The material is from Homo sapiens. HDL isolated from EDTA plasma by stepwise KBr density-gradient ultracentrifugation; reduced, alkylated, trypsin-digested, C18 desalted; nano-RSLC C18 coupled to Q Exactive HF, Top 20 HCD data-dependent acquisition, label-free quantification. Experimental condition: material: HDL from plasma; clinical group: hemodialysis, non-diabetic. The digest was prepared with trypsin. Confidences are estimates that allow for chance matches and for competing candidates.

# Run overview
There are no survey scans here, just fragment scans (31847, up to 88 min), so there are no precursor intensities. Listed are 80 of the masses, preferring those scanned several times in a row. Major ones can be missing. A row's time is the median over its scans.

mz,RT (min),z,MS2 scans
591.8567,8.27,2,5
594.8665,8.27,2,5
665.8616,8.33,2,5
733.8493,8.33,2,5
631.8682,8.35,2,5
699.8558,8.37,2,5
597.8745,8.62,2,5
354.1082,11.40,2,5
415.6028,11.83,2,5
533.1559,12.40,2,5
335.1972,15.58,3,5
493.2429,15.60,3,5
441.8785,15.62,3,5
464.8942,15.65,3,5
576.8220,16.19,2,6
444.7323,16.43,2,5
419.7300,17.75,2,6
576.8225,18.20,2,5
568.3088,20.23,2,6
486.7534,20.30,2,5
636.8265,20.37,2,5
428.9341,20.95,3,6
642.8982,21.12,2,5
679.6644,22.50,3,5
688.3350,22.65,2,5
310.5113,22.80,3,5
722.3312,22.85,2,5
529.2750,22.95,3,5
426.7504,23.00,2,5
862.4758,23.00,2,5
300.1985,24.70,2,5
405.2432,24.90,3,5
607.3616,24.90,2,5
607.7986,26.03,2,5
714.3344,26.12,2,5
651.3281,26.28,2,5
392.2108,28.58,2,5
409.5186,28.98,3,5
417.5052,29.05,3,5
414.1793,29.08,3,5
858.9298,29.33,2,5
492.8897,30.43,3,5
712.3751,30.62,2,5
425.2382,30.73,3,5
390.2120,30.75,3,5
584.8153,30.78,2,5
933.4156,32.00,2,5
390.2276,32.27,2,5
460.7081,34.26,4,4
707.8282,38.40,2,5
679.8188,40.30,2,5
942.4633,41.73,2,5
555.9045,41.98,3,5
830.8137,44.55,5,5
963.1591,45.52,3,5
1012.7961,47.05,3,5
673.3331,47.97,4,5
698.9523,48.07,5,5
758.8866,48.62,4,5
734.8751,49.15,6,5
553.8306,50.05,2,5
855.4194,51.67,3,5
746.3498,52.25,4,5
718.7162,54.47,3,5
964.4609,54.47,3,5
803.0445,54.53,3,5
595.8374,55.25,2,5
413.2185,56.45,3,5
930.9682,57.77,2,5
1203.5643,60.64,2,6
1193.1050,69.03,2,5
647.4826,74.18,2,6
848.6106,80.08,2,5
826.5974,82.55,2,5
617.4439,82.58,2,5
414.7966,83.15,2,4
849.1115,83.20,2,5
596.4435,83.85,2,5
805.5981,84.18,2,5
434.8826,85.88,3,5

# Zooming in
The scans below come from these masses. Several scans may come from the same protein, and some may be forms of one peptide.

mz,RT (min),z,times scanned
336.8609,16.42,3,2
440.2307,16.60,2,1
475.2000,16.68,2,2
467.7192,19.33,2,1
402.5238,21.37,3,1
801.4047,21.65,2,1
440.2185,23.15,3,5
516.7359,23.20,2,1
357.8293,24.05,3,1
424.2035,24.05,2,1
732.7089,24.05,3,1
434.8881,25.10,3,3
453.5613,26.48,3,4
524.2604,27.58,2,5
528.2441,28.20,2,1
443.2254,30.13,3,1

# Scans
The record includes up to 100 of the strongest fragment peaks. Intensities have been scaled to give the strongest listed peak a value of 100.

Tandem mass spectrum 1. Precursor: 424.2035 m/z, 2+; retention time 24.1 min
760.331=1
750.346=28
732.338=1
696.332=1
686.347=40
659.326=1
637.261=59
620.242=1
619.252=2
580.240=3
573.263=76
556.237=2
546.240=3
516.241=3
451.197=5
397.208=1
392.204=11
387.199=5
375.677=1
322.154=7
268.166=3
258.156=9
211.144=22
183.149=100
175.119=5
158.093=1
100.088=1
Suggested sequence: PLGEEM[Oxidation]R - 99%
Source protein: Apolipoprotein A-I (APOA1, P02647)
Peaks accounted for: 175.119: y1 +R; 322.154: y2 +M[Oxidation]; 451.197: y3 +E; 580.240: y4 +E; 637.261: y5 +G; 750.346: y6 +L; 375.677: y6++; 211.144: b2 +PL; 268.166: b3 +G; 397.208: b4 +E; 158.093: y1-NH3; 258.156: y2-CH4SO; 387.199: y3-CH4SO; 516.241: y4-CH4SO; 573.263: y5-CH4SO; 619.252: y5-H2O; 686.347: y6-CH4SO; 732.338: y6-H2O; 183.149: a2; 392.204: p-CH4SO++

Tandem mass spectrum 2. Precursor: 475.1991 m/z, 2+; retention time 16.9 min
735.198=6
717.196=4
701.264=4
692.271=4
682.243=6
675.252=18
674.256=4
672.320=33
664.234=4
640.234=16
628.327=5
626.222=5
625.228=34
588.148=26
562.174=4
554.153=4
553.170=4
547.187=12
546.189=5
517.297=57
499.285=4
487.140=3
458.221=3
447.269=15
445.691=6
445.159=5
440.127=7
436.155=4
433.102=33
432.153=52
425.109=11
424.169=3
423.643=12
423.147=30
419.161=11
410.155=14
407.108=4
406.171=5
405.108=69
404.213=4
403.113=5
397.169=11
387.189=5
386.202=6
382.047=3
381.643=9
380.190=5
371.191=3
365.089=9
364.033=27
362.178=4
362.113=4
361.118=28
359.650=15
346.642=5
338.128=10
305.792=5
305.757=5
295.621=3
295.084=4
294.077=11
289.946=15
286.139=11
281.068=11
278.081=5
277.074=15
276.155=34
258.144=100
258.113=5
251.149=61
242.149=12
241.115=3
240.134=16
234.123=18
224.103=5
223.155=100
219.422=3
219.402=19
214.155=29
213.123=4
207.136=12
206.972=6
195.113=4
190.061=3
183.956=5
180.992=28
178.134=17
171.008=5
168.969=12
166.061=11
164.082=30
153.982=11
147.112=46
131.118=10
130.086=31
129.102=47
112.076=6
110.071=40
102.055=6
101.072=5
Suggested sequence: LHELQEK plus an iron(III) ion in place of three protons (+52.911 Da), site not determined - 90%
Source protein: Apolipoprotein A-I (APOA1, P02647)
Peaks accounted for: 147.112: y1 +K; 276.155: y2 +E; 404.213: y3 +Q; 517.297: y4 +L; 251.149: b2 +LH; 433.102: b3 +E[Cation:Fe]; 546.189: b4 +L; 129.102: y1-H2O; 130.086: y1-NH3; 258.144: y2-H2O; 386.202: y3-H2O; 387.189: y3-NH3; 499.285: y4-H2O; 223.155: a2; 405.108: a3; 371.191: internal LQE; 101.072: immonium Q; 102.055: immonium E; 110.071: immonium H

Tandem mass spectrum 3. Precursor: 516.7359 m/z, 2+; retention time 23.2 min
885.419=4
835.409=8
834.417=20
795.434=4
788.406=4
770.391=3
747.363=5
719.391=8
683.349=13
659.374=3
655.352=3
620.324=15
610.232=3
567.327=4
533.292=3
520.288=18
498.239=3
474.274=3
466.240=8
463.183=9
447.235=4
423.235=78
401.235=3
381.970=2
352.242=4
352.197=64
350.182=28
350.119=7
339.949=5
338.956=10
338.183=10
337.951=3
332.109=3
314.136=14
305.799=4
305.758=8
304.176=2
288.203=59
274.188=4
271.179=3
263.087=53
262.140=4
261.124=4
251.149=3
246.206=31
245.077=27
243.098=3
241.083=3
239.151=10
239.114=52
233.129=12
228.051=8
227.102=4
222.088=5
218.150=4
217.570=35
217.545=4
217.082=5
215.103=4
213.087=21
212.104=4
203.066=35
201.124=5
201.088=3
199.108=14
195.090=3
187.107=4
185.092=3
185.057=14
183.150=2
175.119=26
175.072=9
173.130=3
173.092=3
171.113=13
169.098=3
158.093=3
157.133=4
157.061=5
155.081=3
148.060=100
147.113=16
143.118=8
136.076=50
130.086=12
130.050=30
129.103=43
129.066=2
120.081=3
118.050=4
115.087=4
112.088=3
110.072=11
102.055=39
Suggested sequence: THLAPYSDE - 99%
Source protein: Apolipoprotein A-I (APOA1, P02647)
Peaks accounted for: 148.060: y1 +E; 263.087: y2 +D; 350.119: y3 +S; 610.232: y5 +PY; 239.114: b2 +TH; 352.197: b3 +L; 423.235: b4 +A; 520.288: b5 +P; 683.349: b6 +Y; 130.050: y1-H2O; 245.077: y2-H2O; 332.109: y3-H2O; 655.352: a6; 169.098: internal AP; 175.072: internal SD-CO; 185.057: internal SD-H2O; 203.066: internal SD; 233.129: internal PY-CO; 251.149: internal HL; 261.124: internal PY; 463.183: internal PYSD; 102.055: immonium E; 110.072: immonium H; 136.076: immonium Y

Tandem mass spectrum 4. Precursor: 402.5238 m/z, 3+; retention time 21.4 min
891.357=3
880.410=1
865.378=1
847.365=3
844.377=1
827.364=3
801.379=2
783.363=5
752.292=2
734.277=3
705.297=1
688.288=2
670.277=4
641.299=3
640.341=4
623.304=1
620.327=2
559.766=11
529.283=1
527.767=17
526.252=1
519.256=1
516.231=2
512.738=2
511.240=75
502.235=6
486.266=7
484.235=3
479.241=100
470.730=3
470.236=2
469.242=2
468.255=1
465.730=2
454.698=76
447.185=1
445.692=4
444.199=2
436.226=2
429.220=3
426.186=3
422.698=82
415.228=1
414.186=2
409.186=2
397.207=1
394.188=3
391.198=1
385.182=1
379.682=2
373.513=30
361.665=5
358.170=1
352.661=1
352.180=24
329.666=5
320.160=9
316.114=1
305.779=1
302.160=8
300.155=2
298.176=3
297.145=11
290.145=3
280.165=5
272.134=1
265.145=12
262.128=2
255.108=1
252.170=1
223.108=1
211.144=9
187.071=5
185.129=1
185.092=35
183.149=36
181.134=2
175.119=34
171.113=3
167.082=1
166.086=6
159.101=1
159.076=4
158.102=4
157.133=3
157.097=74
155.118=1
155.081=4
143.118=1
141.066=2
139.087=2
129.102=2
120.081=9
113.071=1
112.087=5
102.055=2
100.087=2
Suggested sequence: SPLGEEM[Oxidation]RDR - 99%
Source protein: Apolipoprotein A-I (APOA1, P02647)
Peaks accounted for: 175.119: y1 +R; 290.145: y2 +D; 297.145: y4++ +M[Oxidation]R; 361.665: y5++ +E; 426.186: y6++ +E; 454.698: y7++ +G; 511.240: y8++ +L; 559.766: y9++ +P; 373.513: y9+++; 185.092: b2 +SP; 298.176: b3 +L; 484.235: b5 +GE; 516.231: b9++; 272.134: y2-H2O; 429.220: y3-NH3; 529.283: y4-CH4SO; 265.145: y4-CH4SO++; 705.297: y5-NH3; 329.666: y5-CH4SO++; 352.661: y5-H2O++; 394.188: y6-CH4SO++; 891.357: y7-NH3; 422.698: y7-CH4SO++; 445.692: y7-H2O++; 479.241: y8-CH4SO++; 502.235: y8-H2O++; 527.767: y9-CH4SO++; 167.082: b2-H2O; 280.165: b3-H2O; 157.097: a2; 143.118: internal LG-CO; 159.076: internal GE-CO; 171.113: internal LG; 183.149: internal PL-CO; 187.071: internal GE; 211.144: internal PL; 300.155: internal LGE; 316.114: internal GEE; 397.207: internal PLGE; 526.252: internal PLGEE; 102.055: immonium E; 112.087: immonium R-NH3; 158.102: a2 isotope

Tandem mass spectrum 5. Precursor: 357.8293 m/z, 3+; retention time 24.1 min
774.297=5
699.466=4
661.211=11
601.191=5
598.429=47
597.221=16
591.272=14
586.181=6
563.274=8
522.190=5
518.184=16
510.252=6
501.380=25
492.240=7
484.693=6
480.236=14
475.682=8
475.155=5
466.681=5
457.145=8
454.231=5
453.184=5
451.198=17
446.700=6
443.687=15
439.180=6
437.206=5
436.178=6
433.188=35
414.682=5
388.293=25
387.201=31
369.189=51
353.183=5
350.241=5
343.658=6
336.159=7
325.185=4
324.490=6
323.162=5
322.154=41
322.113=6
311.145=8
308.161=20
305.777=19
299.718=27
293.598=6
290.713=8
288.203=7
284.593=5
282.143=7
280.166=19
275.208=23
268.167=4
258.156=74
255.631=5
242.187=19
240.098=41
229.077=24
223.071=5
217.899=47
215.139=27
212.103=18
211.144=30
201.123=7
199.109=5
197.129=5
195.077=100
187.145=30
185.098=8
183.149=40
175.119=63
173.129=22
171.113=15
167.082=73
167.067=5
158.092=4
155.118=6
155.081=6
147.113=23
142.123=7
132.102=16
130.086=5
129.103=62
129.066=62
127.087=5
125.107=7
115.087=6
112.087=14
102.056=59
Compared with scan 1, the neutral mass is about 224.07 Da heavier. The peaks in common include scan 1's y1, y2 and y3.
Suggested sequence: LSPLGEEM[Oxidation]R and an aluminium ion in place of three protons (+23.958 Da), position not fixed by the fragments - 90%
Source protein: Apolipoprotein A-I (APOA1, P02647)
Peaks accounted for: 175.119: y1 +R; 322.154: y2 +M[Oxidation]; 451.198: y3 +E; 661.211: y5 +GE[Cation:Al]; 774.297: y6 +L; 436.178: y7++ +P; 201.123: b2 +LS; 158.092: y1-NH3; 258.156: y2-CH4SO; 387.201: y3-CH4SO; 433.188: y3-H2O; 586.181: y4-H2O; 293.598: y4-H2O++; 597.221: y5-CH4SO; 322.113: y5-H2O++; 280.166: b3-H2O; 173.129: a2; 102.056: immonium E; 112.087: immonium R-NH3

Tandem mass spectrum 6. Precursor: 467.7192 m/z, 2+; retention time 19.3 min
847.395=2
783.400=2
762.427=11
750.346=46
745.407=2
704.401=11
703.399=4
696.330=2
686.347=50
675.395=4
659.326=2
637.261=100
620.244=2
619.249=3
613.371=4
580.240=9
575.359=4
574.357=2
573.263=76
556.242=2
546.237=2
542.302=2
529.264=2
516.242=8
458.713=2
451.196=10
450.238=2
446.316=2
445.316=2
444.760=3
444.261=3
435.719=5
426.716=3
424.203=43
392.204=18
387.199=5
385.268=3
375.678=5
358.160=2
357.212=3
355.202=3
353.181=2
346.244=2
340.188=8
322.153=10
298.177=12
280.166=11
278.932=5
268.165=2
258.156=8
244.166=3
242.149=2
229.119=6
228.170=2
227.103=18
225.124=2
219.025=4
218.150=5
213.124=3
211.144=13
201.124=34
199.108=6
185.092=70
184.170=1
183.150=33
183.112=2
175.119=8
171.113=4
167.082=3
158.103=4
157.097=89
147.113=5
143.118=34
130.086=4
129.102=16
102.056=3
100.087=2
Relative to scan 1, this peptide measures about 87.03 Da heavier. Shared peaks include that scan's y1, y2, y3, y4, y5, y6 and y6++. Moved by the same mass: scan 1's b2 to 298.177 (b3 here).
Suggested sequence: SPLGEEM[Oxidation]R - 99%
Source protein: Apolipoprotein A-I (APOA1, P02647)
Peaks accounted for: 175.119: y1 +R; 322.153: y2 +M[Oxidation]; 451.196: y3 +E; 580.240: y4 +E; 637.261: y5 +G; 750.346: y6 +L; 375.678: y6++; 847.395: y7 +P; 424.203: y7++; 185.092: b2 +SP; 298.177: b3 +L; 258.156: y2-CH4SO; 387.199: y3-CH4SO; 516.242: y4-CH4SO; 573.263: y5-CH4SO; 619.249: y5-H2O; 686.347: y6-CH4SO; 783.400: y7-CH4SO; 392.204: y7-CH4SO++; 167.082: b2-H2O; 280.166: b3-H2O; 157.097: a2; 435.719: p-CH4SO++; 458.713: p-H2O++; 143.118: internal LG-CO; 171.113: internal LG; 183.150: internal PL-CO; 211.144: internal PL; 268.165: internal PLG; 102.056: immonium E; 158.103: a2 isotope

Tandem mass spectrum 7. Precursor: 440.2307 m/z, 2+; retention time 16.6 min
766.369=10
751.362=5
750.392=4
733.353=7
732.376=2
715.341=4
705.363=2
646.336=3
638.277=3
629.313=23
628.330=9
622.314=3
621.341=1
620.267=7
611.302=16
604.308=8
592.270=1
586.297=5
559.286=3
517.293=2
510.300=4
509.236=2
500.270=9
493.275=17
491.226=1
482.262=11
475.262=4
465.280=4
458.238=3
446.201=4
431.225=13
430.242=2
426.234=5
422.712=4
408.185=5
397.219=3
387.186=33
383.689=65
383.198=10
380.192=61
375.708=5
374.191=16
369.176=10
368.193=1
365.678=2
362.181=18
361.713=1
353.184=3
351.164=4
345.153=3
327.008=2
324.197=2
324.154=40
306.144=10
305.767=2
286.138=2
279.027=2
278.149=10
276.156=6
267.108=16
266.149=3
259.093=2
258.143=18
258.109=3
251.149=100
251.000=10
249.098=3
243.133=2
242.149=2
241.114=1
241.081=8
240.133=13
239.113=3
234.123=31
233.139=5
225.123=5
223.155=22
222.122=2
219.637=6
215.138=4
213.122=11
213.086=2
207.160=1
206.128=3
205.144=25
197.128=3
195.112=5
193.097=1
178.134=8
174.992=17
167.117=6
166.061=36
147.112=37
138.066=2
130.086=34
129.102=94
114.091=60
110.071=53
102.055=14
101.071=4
Against scan 2, the neutral mass is about 69.94 Da lighter. Shared peaks include scan 2's b2, y1 and y2.
Suggested sequence: LHELQ[Ammonia-loss]EK - 75%
Source protein: Apolipoprotein A-I (APOA1, P02647), if the peptide is right
Peaks accounted for: 147.112: y1 +K; 276.156: y2 +E; 387.186: y3 +Q[Ammonia-loss]; 500.270: y4 +L; 629.313: y5 +E; 766.369: y6 +H; 383.689: y6++; 251.149: b2 +LH; 380.192: b3 +E; 493.275: b4 +L; 604.308: b5 +Q[Ammonia-loss]; 733.353: b6 +E; 129.102: y1-H2O; 130.086: y1-NH3; 258.143: y2-H2O; 369.176: y3-H2O; 482.262: y4-H2O; 611.302: y5-H2O; 233.139: b2-H2O; 362.181: b3-H2O; 475.262: b4-H2O; 586.297: b5-H2O; 715.341: b6-H2O; 223.155: a2; 465.280: a4; 431.225: p-H2O++; 197.128: internal LQ[Ammonia-loss]-CO; 213.086: internal Q[Ammonia-loss]E-CO; 215.138: internal EL-CO; 225.123: internal LQ[Ammonia-loss]; 239.113: internal HE-CO; 241.081: internal Q[Ammonia-loss]E; 243.133: internal EL; 249.098: internal HE-H2O; 267.108: internal HE; 491.226: internal HELQ[Ammonia-loss]; 102.055: immonium E; 110.071: immonium H

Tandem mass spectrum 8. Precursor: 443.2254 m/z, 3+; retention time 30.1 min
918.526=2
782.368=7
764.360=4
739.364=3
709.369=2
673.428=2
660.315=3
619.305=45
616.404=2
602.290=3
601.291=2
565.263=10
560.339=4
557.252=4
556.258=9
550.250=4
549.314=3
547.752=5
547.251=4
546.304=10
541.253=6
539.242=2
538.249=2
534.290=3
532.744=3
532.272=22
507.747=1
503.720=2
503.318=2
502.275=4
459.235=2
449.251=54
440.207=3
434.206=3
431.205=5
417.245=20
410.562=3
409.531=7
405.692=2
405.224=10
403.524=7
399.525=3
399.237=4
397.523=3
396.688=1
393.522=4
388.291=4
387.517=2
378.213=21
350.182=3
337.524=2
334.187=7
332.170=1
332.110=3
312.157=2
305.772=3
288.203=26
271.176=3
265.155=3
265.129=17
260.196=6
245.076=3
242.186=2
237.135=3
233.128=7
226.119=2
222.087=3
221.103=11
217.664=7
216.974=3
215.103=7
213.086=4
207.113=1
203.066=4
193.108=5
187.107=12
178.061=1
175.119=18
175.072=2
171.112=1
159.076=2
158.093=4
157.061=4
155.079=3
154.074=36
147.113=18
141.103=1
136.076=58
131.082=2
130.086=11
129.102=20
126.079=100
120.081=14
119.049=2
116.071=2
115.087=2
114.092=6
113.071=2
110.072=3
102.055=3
Suggested sequence: [Delta:H(2)C(2)]-THLAPYSDELR - 85%
Source protein: Apolipoprotein A-I (APOA1, P02647)
Peaks accounted for: 175.119: y1 +R; 288.203: y2 +L; 417.245: y3 +E; 532.272: y4 +D; 619.305: y5 +S; 782.368: y6 +Y; 265.129: b2 +[Delta:H(2)C(2)]-TH; 378.213: b3 +L; 449.251: b4 +A; 546.304: b5 +P; 709.369: b6 +Y; 158.093: y1-NH3; 271.176: y2-NH3; 399.237: y3-H2O; 601.291: y5-H2O; 764.360: y6-H2O; 431.205: y7-H2O++; 237.135: a2; 175.072: internal SD-CO; 203.066: internal SD; 245.076: internal DE; 332.110: internal SDE; 102.055: immonium E; 110.072: immonium H; 136.076: immonium Y

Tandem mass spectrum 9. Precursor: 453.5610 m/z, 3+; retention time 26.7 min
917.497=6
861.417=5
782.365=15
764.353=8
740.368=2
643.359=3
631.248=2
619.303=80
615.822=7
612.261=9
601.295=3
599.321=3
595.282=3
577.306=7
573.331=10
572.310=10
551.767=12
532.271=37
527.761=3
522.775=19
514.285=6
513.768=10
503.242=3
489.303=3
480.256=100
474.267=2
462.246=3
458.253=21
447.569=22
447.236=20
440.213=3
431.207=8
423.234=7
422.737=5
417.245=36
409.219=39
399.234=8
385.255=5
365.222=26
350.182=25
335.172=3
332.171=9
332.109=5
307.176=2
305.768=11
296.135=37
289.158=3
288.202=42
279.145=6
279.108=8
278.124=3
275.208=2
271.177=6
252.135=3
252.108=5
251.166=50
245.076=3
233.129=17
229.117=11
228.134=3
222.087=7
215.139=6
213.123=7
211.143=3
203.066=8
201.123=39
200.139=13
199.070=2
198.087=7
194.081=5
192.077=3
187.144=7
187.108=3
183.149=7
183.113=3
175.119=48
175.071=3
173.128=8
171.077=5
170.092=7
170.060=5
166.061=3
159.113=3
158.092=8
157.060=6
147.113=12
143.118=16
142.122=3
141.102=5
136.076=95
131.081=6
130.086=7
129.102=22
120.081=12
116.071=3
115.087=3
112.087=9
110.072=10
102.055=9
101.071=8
Suggested sequence: TH[Carbamidomethyl]LAPYSDELR - 35% / [Carbamidomethyl]-THLAPYSDELR - 35%
Same sequence; the site is what is uncertain.
Source protein: Apolipoprotein A-I (APOA1, P02647), if the peptide is right
Peaks accounted for (best match): 175.119: y1 +R; 288.202: y2 +L; 417.245: y3 +E; 532.271: y4 +D; 619.303: y5 +S; 782.365: y6 +Y; 440.213: y7++ +P; 296.135: b2 +TH[Carbamidomethyl]; 409.219: b3 +L; 480.256: b4 +A; 577.306: b5 +P; 289.158: b5++; 740.368: b6 +Y; 158.092: y1-NH3; 271.177: y2-NH3; 399.234: y3-H2O; 601.295: y5-H2O; 764.353: y6-H2O; 431.207: y7-H2O++; 278.124: b2-H2O; 462.246: b4-H2O; 175.071: internal SD-CO; 203.066: internal SD; 245.076: internal DE; 332.109: internal SDE; 102.055: immonium E; 110.072: immonium H; 112.087: immonium R-NH3; 136.076: immonium Y

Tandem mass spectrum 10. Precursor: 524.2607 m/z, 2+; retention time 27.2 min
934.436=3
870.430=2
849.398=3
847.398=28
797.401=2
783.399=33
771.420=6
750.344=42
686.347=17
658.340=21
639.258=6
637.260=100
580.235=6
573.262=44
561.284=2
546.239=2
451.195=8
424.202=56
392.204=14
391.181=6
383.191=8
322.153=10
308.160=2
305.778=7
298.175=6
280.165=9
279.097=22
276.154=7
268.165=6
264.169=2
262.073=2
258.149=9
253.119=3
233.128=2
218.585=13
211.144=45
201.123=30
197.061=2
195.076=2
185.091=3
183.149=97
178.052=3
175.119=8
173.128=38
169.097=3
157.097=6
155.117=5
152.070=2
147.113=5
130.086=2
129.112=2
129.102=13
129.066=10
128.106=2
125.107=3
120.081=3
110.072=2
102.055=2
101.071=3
Against scan 5, the neutral mass is about 23.96 Da lighter. Recurring here: that scan's b2, y1, y2 and y3. Moved by the same mass, divided by the ion's charge: scan 5's y5 to 637.260, y6 to 750.344, y7++ to 424.202.
Suggested sequence: LSPLGEEM[Oxidation]R - 99%
Source protein: Apolipoprotein A-I (APOA1, P02647)
Peaks accounted for: 175.119: y1 +R; 322.153: y2 +M[Oxidation]; 451.195: y3 +E; 580.235: y4 +E; 637.260: y5 +G; 750.344: y6 +L; 847.398: y7 +P; 424.202: y7++; 934.436: y8 +S; 201.123: b2 +LS; 298.175: b3 +P; 573.262: y5-CH4SO; 686.347: y6-CH4SO; 783.399: y7-CH4SO; 392.204: y7-CH4SO++; 870.430: y8-CH4SO; 280.165: b3-H2O; 173.128: a2; 157.097: internal SP-CO; 183.149: internal PL-CO; 185.091: internal SP; 211.144: internal PL; 268.165: internal PLG; 102.055: immonium E; 129.112: immonium R

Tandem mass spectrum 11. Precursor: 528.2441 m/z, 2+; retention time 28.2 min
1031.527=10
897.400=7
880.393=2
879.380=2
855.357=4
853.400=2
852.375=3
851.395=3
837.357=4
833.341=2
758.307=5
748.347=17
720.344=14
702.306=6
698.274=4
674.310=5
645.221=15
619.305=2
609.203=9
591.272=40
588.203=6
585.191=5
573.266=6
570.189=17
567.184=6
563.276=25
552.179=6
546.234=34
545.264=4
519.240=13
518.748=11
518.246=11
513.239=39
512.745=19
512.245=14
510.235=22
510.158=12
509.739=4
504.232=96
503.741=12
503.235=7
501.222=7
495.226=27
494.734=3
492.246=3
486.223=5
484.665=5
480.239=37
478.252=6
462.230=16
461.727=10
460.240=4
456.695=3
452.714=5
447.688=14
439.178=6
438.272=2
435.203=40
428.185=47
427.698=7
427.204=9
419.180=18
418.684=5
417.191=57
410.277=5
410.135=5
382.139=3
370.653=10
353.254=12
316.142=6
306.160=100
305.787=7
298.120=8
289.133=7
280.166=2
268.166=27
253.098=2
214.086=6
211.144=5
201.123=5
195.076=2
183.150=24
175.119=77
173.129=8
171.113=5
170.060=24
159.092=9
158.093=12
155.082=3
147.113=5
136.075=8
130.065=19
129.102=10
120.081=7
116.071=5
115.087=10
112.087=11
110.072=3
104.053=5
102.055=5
Relative to scan 5, the neutral mass is about 15.99 Da lighter. Shared peaks include scan 5's b2 and y1. Moved by the same mass, divided by the ion's charge: that scan's y2 to 306.160, y3 to 435.203, y5 to 645.221, y6 to 758.307, y7++ to 428.185.
Suggested sequence: LSPLGEEMR + an aluminium ion in place of three protons (+23.958 Da) (site open) - 90%
Source protein: Apolipoprotein A-I (APOA1, P02647)
Peaks accounted for: 175.119: y1 +R; 306.160: y2 +M; 435.203: y3 +E; 588.203: y4 +E[Cation:Al]; 645.221: y5 +G; 758.307: y6 +L; 855.357: y7 +P; 428.185: y7++; 201.123: b2 +LS; 158.093: y1-NH3; 289.133: y2-NH3; 417.191: y3-H2O; 570.189: y4-H2O; 370.653: y6-H2O++; 837.357: y7-H2O; 419.180: y7-H2O++; 280.166: b3-H2O; 173.129: a2; 519.240: p-H2O++; 268.166: internal PLG; 102.055: immonium E; 104.053: immonium M; 112.087: immonium R-NH3

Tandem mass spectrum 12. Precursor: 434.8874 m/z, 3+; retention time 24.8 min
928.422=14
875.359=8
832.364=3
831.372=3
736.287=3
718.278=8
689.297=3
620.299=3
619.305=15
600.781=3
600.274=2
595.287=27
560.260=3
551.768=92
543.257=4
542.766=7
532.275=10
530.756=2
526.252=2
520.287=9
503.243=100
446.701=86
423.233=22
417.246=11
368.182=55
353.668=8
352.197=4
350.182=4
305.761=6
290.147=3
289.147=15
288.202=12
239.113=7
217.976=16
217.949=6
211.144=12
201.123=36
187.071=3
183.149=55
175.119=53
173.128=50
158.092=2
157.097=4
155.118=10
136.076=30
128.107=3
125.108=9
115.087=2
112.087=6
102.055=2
Compared with scan 4, the neutral mass is about 97.09 Da heavier. The peaks in common include scan 4's y1 and y2. Shifted by that mass, divided by the ion's charge: scan 4's y7++ to 503.243 (y8++ here).
Suggested sequence: LSPLGEEMRDR - 99%
Source protein: Apolipoprotein A-I (APOA1, P02647)
Peaks accounted for: 175.119: y1 +R; 290.147: y2 +D; 289.147: y4++ +MR; 353.668: y5++ +E; 446.701: y7++ +GE; 503.243: y8++ +L; 551.768: y9++ +P; 368.182: y9+++; 595.287: y10++ +S; 201.123: b2 +LS; 158.092: y1-NH3; 560.260: y4-NH3; 689.297: y5-NH3; 875.359: y7-NH3; 542.766: y9-H2O++; 543.257: y9-NH3++; 173.128: a2; 183.149: internal PL-CO; 187.071: internal GE; 211.144: internal PL; 526.252: internal PLGEE; 102.055: immonium E; 112.087: immonium R-NH3
Another precursor seems to contribute: THLAPYSDELR [z=3] - 239.113: b2; 288.202: y2; 352.197: b3; 417.246: y3; 423.233: b4; 520.287: b5; 532.275: y4; 619.305: y5

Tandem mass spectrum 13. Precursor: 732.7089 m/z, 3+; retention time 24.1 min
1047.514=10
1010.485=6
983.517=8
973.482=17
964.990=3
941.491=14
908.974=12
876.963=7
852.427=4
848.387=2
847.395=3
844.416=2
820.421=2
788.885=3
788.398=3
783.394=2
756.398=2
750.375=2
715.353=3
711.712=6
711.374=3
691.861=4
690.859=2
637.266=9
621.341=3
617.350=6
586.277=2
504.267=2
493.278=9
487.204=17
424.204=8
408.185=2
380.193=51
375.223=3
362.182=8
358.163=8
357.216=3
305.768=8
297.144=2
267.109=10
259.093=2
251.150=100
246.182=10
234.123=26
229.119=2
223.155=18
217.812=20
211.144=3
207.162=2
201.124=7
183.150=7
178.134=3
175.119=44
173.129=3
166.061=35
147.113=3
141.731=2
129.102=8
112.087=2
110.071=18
Suggested sequence: LHELQEKLSPLGEEM[Oxidation]RDR - 90%
Source protein: Apolipoprotein A-I (APOA1, P02647)
Peaks accounted for: 175.119: y1 +R; 297.144: y4++ +M[Oxidation]RD; 788.398: y13++; 852.427: y14++ +Q; 908.974: y15++ +L; 973.482: y16++ +E; 251.150: b2 +LH; 380.193: b3 +E; 493.278: b4 +L; 621.341: b5 +Q; 750.375: b6 +E; 715.353: y12-NH3++; 756.398: y13-CH4SO++; 820.421: y14-CH4SO++; 876.963: y15-CH4SO++; 941.491: y16-CH4SO++; 964.990: y16-NH3++; 362.182: b3-H2O; 223.155: a2; 711.374: p-CH4SO+++; 173.129: internal LS-CO; 183.150: internal PL-CO; 201.124: internal LS; 211.144: internal PL; 259.093: internal EE; 267.109: internal HE; 110.071: immonium H; 112.087: immonium R-NH3; 711.712: p-CH4SO+++ isotope

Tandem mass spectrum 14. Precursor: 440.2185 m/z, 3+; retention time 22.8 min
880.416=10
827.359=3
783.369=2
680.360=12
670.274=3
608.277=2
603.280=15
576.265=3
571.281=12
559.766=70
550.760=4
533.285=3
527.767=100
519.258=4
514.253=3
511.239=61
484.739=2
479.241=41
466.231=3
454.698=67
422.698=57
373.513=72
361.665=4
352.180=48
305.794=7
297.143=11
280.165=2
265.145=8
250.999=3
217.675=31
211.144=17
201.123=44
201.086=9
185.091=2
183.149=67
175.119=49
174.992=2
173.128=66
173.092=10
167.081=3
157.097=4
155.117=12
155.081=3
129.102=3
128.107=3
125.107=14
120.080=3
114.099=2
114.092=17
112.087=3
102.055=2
Against scan 12, the neutral mass is about 15.99 Da heavier. Recurring here: scan 12's b2 and y1. Shifted by that mass, divided by the ion's charge: scan 12's y4++ to 297.143, y5++ to 361.665, y7++ to 454.698, y8++ to 511.239, y9++ to 559.766.
Suggested sequence: LSPLGEEM[Oxidation]RDR - 99%
Source protein: Apolipoprotein A-I (APOA1, P02647)
Peaks accounted for: 175.119: y1 +R; 297.143: y4++ +M[Oxidation]RD; 361.665: y5++ +E; 454.698: y7++ +GE; 511.239: y8++ +L; 559.766: y9++ +P; 373.513: y9+++; 603.280: y10++ +S; 201.123: b2 +LS; 265.145: y4-CH4SO++; 422.698: y7-CH4SO++; 479.241: y8-CH4SO++; 527.767: y9-CH4SO++; 550.760: y9-H2O++; 571.281: y10-CH4SO++; 280.165: b3-H2O; 173.128: a2; 102.055: immonium E; 112.087: immonium R-NH3

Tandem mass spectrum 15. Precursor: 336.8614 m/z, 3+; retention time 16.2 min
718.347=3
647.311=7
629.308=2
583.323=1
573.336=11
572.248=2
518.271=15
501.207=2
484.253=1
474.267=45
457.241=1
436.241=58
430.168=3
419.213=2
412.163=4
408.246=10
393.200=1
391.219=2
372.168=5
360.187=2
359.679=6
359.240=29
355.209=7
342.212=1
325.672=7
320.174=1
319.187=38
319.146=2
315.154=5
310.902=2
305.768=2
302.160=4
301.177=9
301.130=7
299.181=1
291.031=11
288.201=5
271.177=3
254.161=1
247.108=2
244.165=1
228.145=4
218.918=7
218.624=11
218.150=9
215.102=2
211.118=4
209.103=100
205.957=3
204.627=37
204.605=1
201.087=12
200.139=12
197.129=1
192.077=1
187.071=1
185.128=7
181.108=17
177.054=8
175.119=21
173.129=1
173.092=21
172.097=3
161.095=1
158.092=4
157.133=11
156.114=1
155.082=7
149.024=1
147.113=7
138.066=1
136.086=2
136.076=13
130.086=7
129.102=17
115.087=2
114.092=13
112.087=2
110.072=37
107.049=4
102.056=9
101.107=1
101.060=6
Suggested sequence: ARAHVDALR - 99%
Source protein: Apolipoprotein A-I (APOA1, P02647)
Peaks accounted for: 175.119: y1 +R; 288.201: y2 +L; 359.240: y3 +A; 474.267: y4 +D; 573.336: y5 +V; 391.219: y7++ +AH; 228.145: b2 +AR; 299.181: b3 +A; 436.241: b4 +H; 218.624: b4++; 325.672: b6++ +VD; 158.092: y1-NH3; 271.177: y2-NH3; 342.212: y3-NH3; 457.241: y4-NH3; 211.118: b2-NH3; 419.213: b4-NH3; 408.246: a4; 110.072: immonium H; 112.087: immonium R-NH3

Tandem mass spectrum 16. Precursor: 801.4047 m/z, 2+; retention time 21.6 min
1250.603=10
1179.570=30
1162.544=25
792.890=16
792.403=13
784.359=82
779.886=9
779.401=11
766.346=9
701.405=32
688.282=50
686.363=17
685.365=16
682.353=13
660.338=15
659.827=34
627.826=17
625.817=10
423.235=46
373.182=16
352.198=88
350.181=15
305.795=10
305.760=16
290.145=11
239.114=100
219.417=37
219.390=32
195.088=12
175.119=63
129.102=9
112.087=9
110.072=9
Relative to scan 3, the neutral mass is about 569.34 Da heavier. Recurring here: that scan's b2, b3 and b4. Moved by the same mass: that scan's y5 to 1179.570 (y9 here).
Suggested sequence: THLAP[Oxidation]YSDELRQR - 70%
Source protein: Apolipoprotein A-I (APOA1, P02647), if the peptide is right
Peaks accounted for: 175.119: y1 +R; 701.405: y5; 1179.570: y9; 1250.603: y10 +A; 625.817: y10++; 682.353: y11++ +L; 239.114: b2 +TH; 352.198: b3 +L; 423.235: b4 +A; 350.181: b6++ +P[Oxidation]Y; 1162.544: y9-NH3; 792.403: p-H2O++; 792.890: p-NH3++; 110.072: immonium H; 112.087: immonium R-NH3

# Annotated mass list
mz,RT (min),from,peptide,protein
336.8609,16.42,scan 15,ARAHVDALR,APOA1
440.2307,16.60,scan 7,LHELQ[Ammonia-loss]EK (uncertain),"APOA1, if the peptide is right"
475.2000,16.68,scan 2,"LHELQEK, carrying an iron(III) ion in place of three protons (+52.911 Da) at an undetermined site",APOA1
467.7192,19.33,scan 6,SPLGEEM[Oxidation]R,APOA1
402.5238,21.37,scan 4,SPLGEEM[Oxidation]RDR,APOA1
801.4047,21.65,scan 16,THLAP[Oxidation]YSDELRQR (uncertain),"APOA1, if the peptide is right"
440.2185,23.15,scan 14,LSPLGEEM[Oxidation]RDR,APOA1
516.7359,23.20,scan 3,THLAPYSDE,APOA1
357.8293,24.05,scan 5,LSPLGEEM[Oxidation]R with an aluminium ion in place of three protons (+23.958 Da); the site is not settled,APOA1
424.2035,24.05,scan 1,PLGEEM[Oxidation]R,APOA1
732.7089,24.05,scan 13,LHELQEKLSPLGEEM[Oxidation]RDR,APOA1
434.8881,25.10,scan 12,LSPLGEEMRDR,APOA1
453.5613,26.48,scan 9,TH[Carbamidomethyl]LAPYSDELR (only a guess),"APOA1, if the peptide is right"
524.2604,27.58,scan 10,LSPLGEEM[Oxidation]R,APOA1
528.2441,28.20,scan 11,LSPLGEEMR with an aluminium ion in place of three protons (+23.958 Da); the site is not settled,APOA1
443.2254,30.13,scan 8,[Delta:H(2)C(2)]-THLAPYSDELR,APOA1

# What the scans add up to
- Scans 1, 2, 3, 4, 5, 6, 8, 10, 11, 12, 13, 14 and 15: 10 peptides of Apolipoprotein A-I (APOA1, P02647). These scans cover residues 158-195 of its 267 residues. Scans 7, 9 and 16 may belong here too.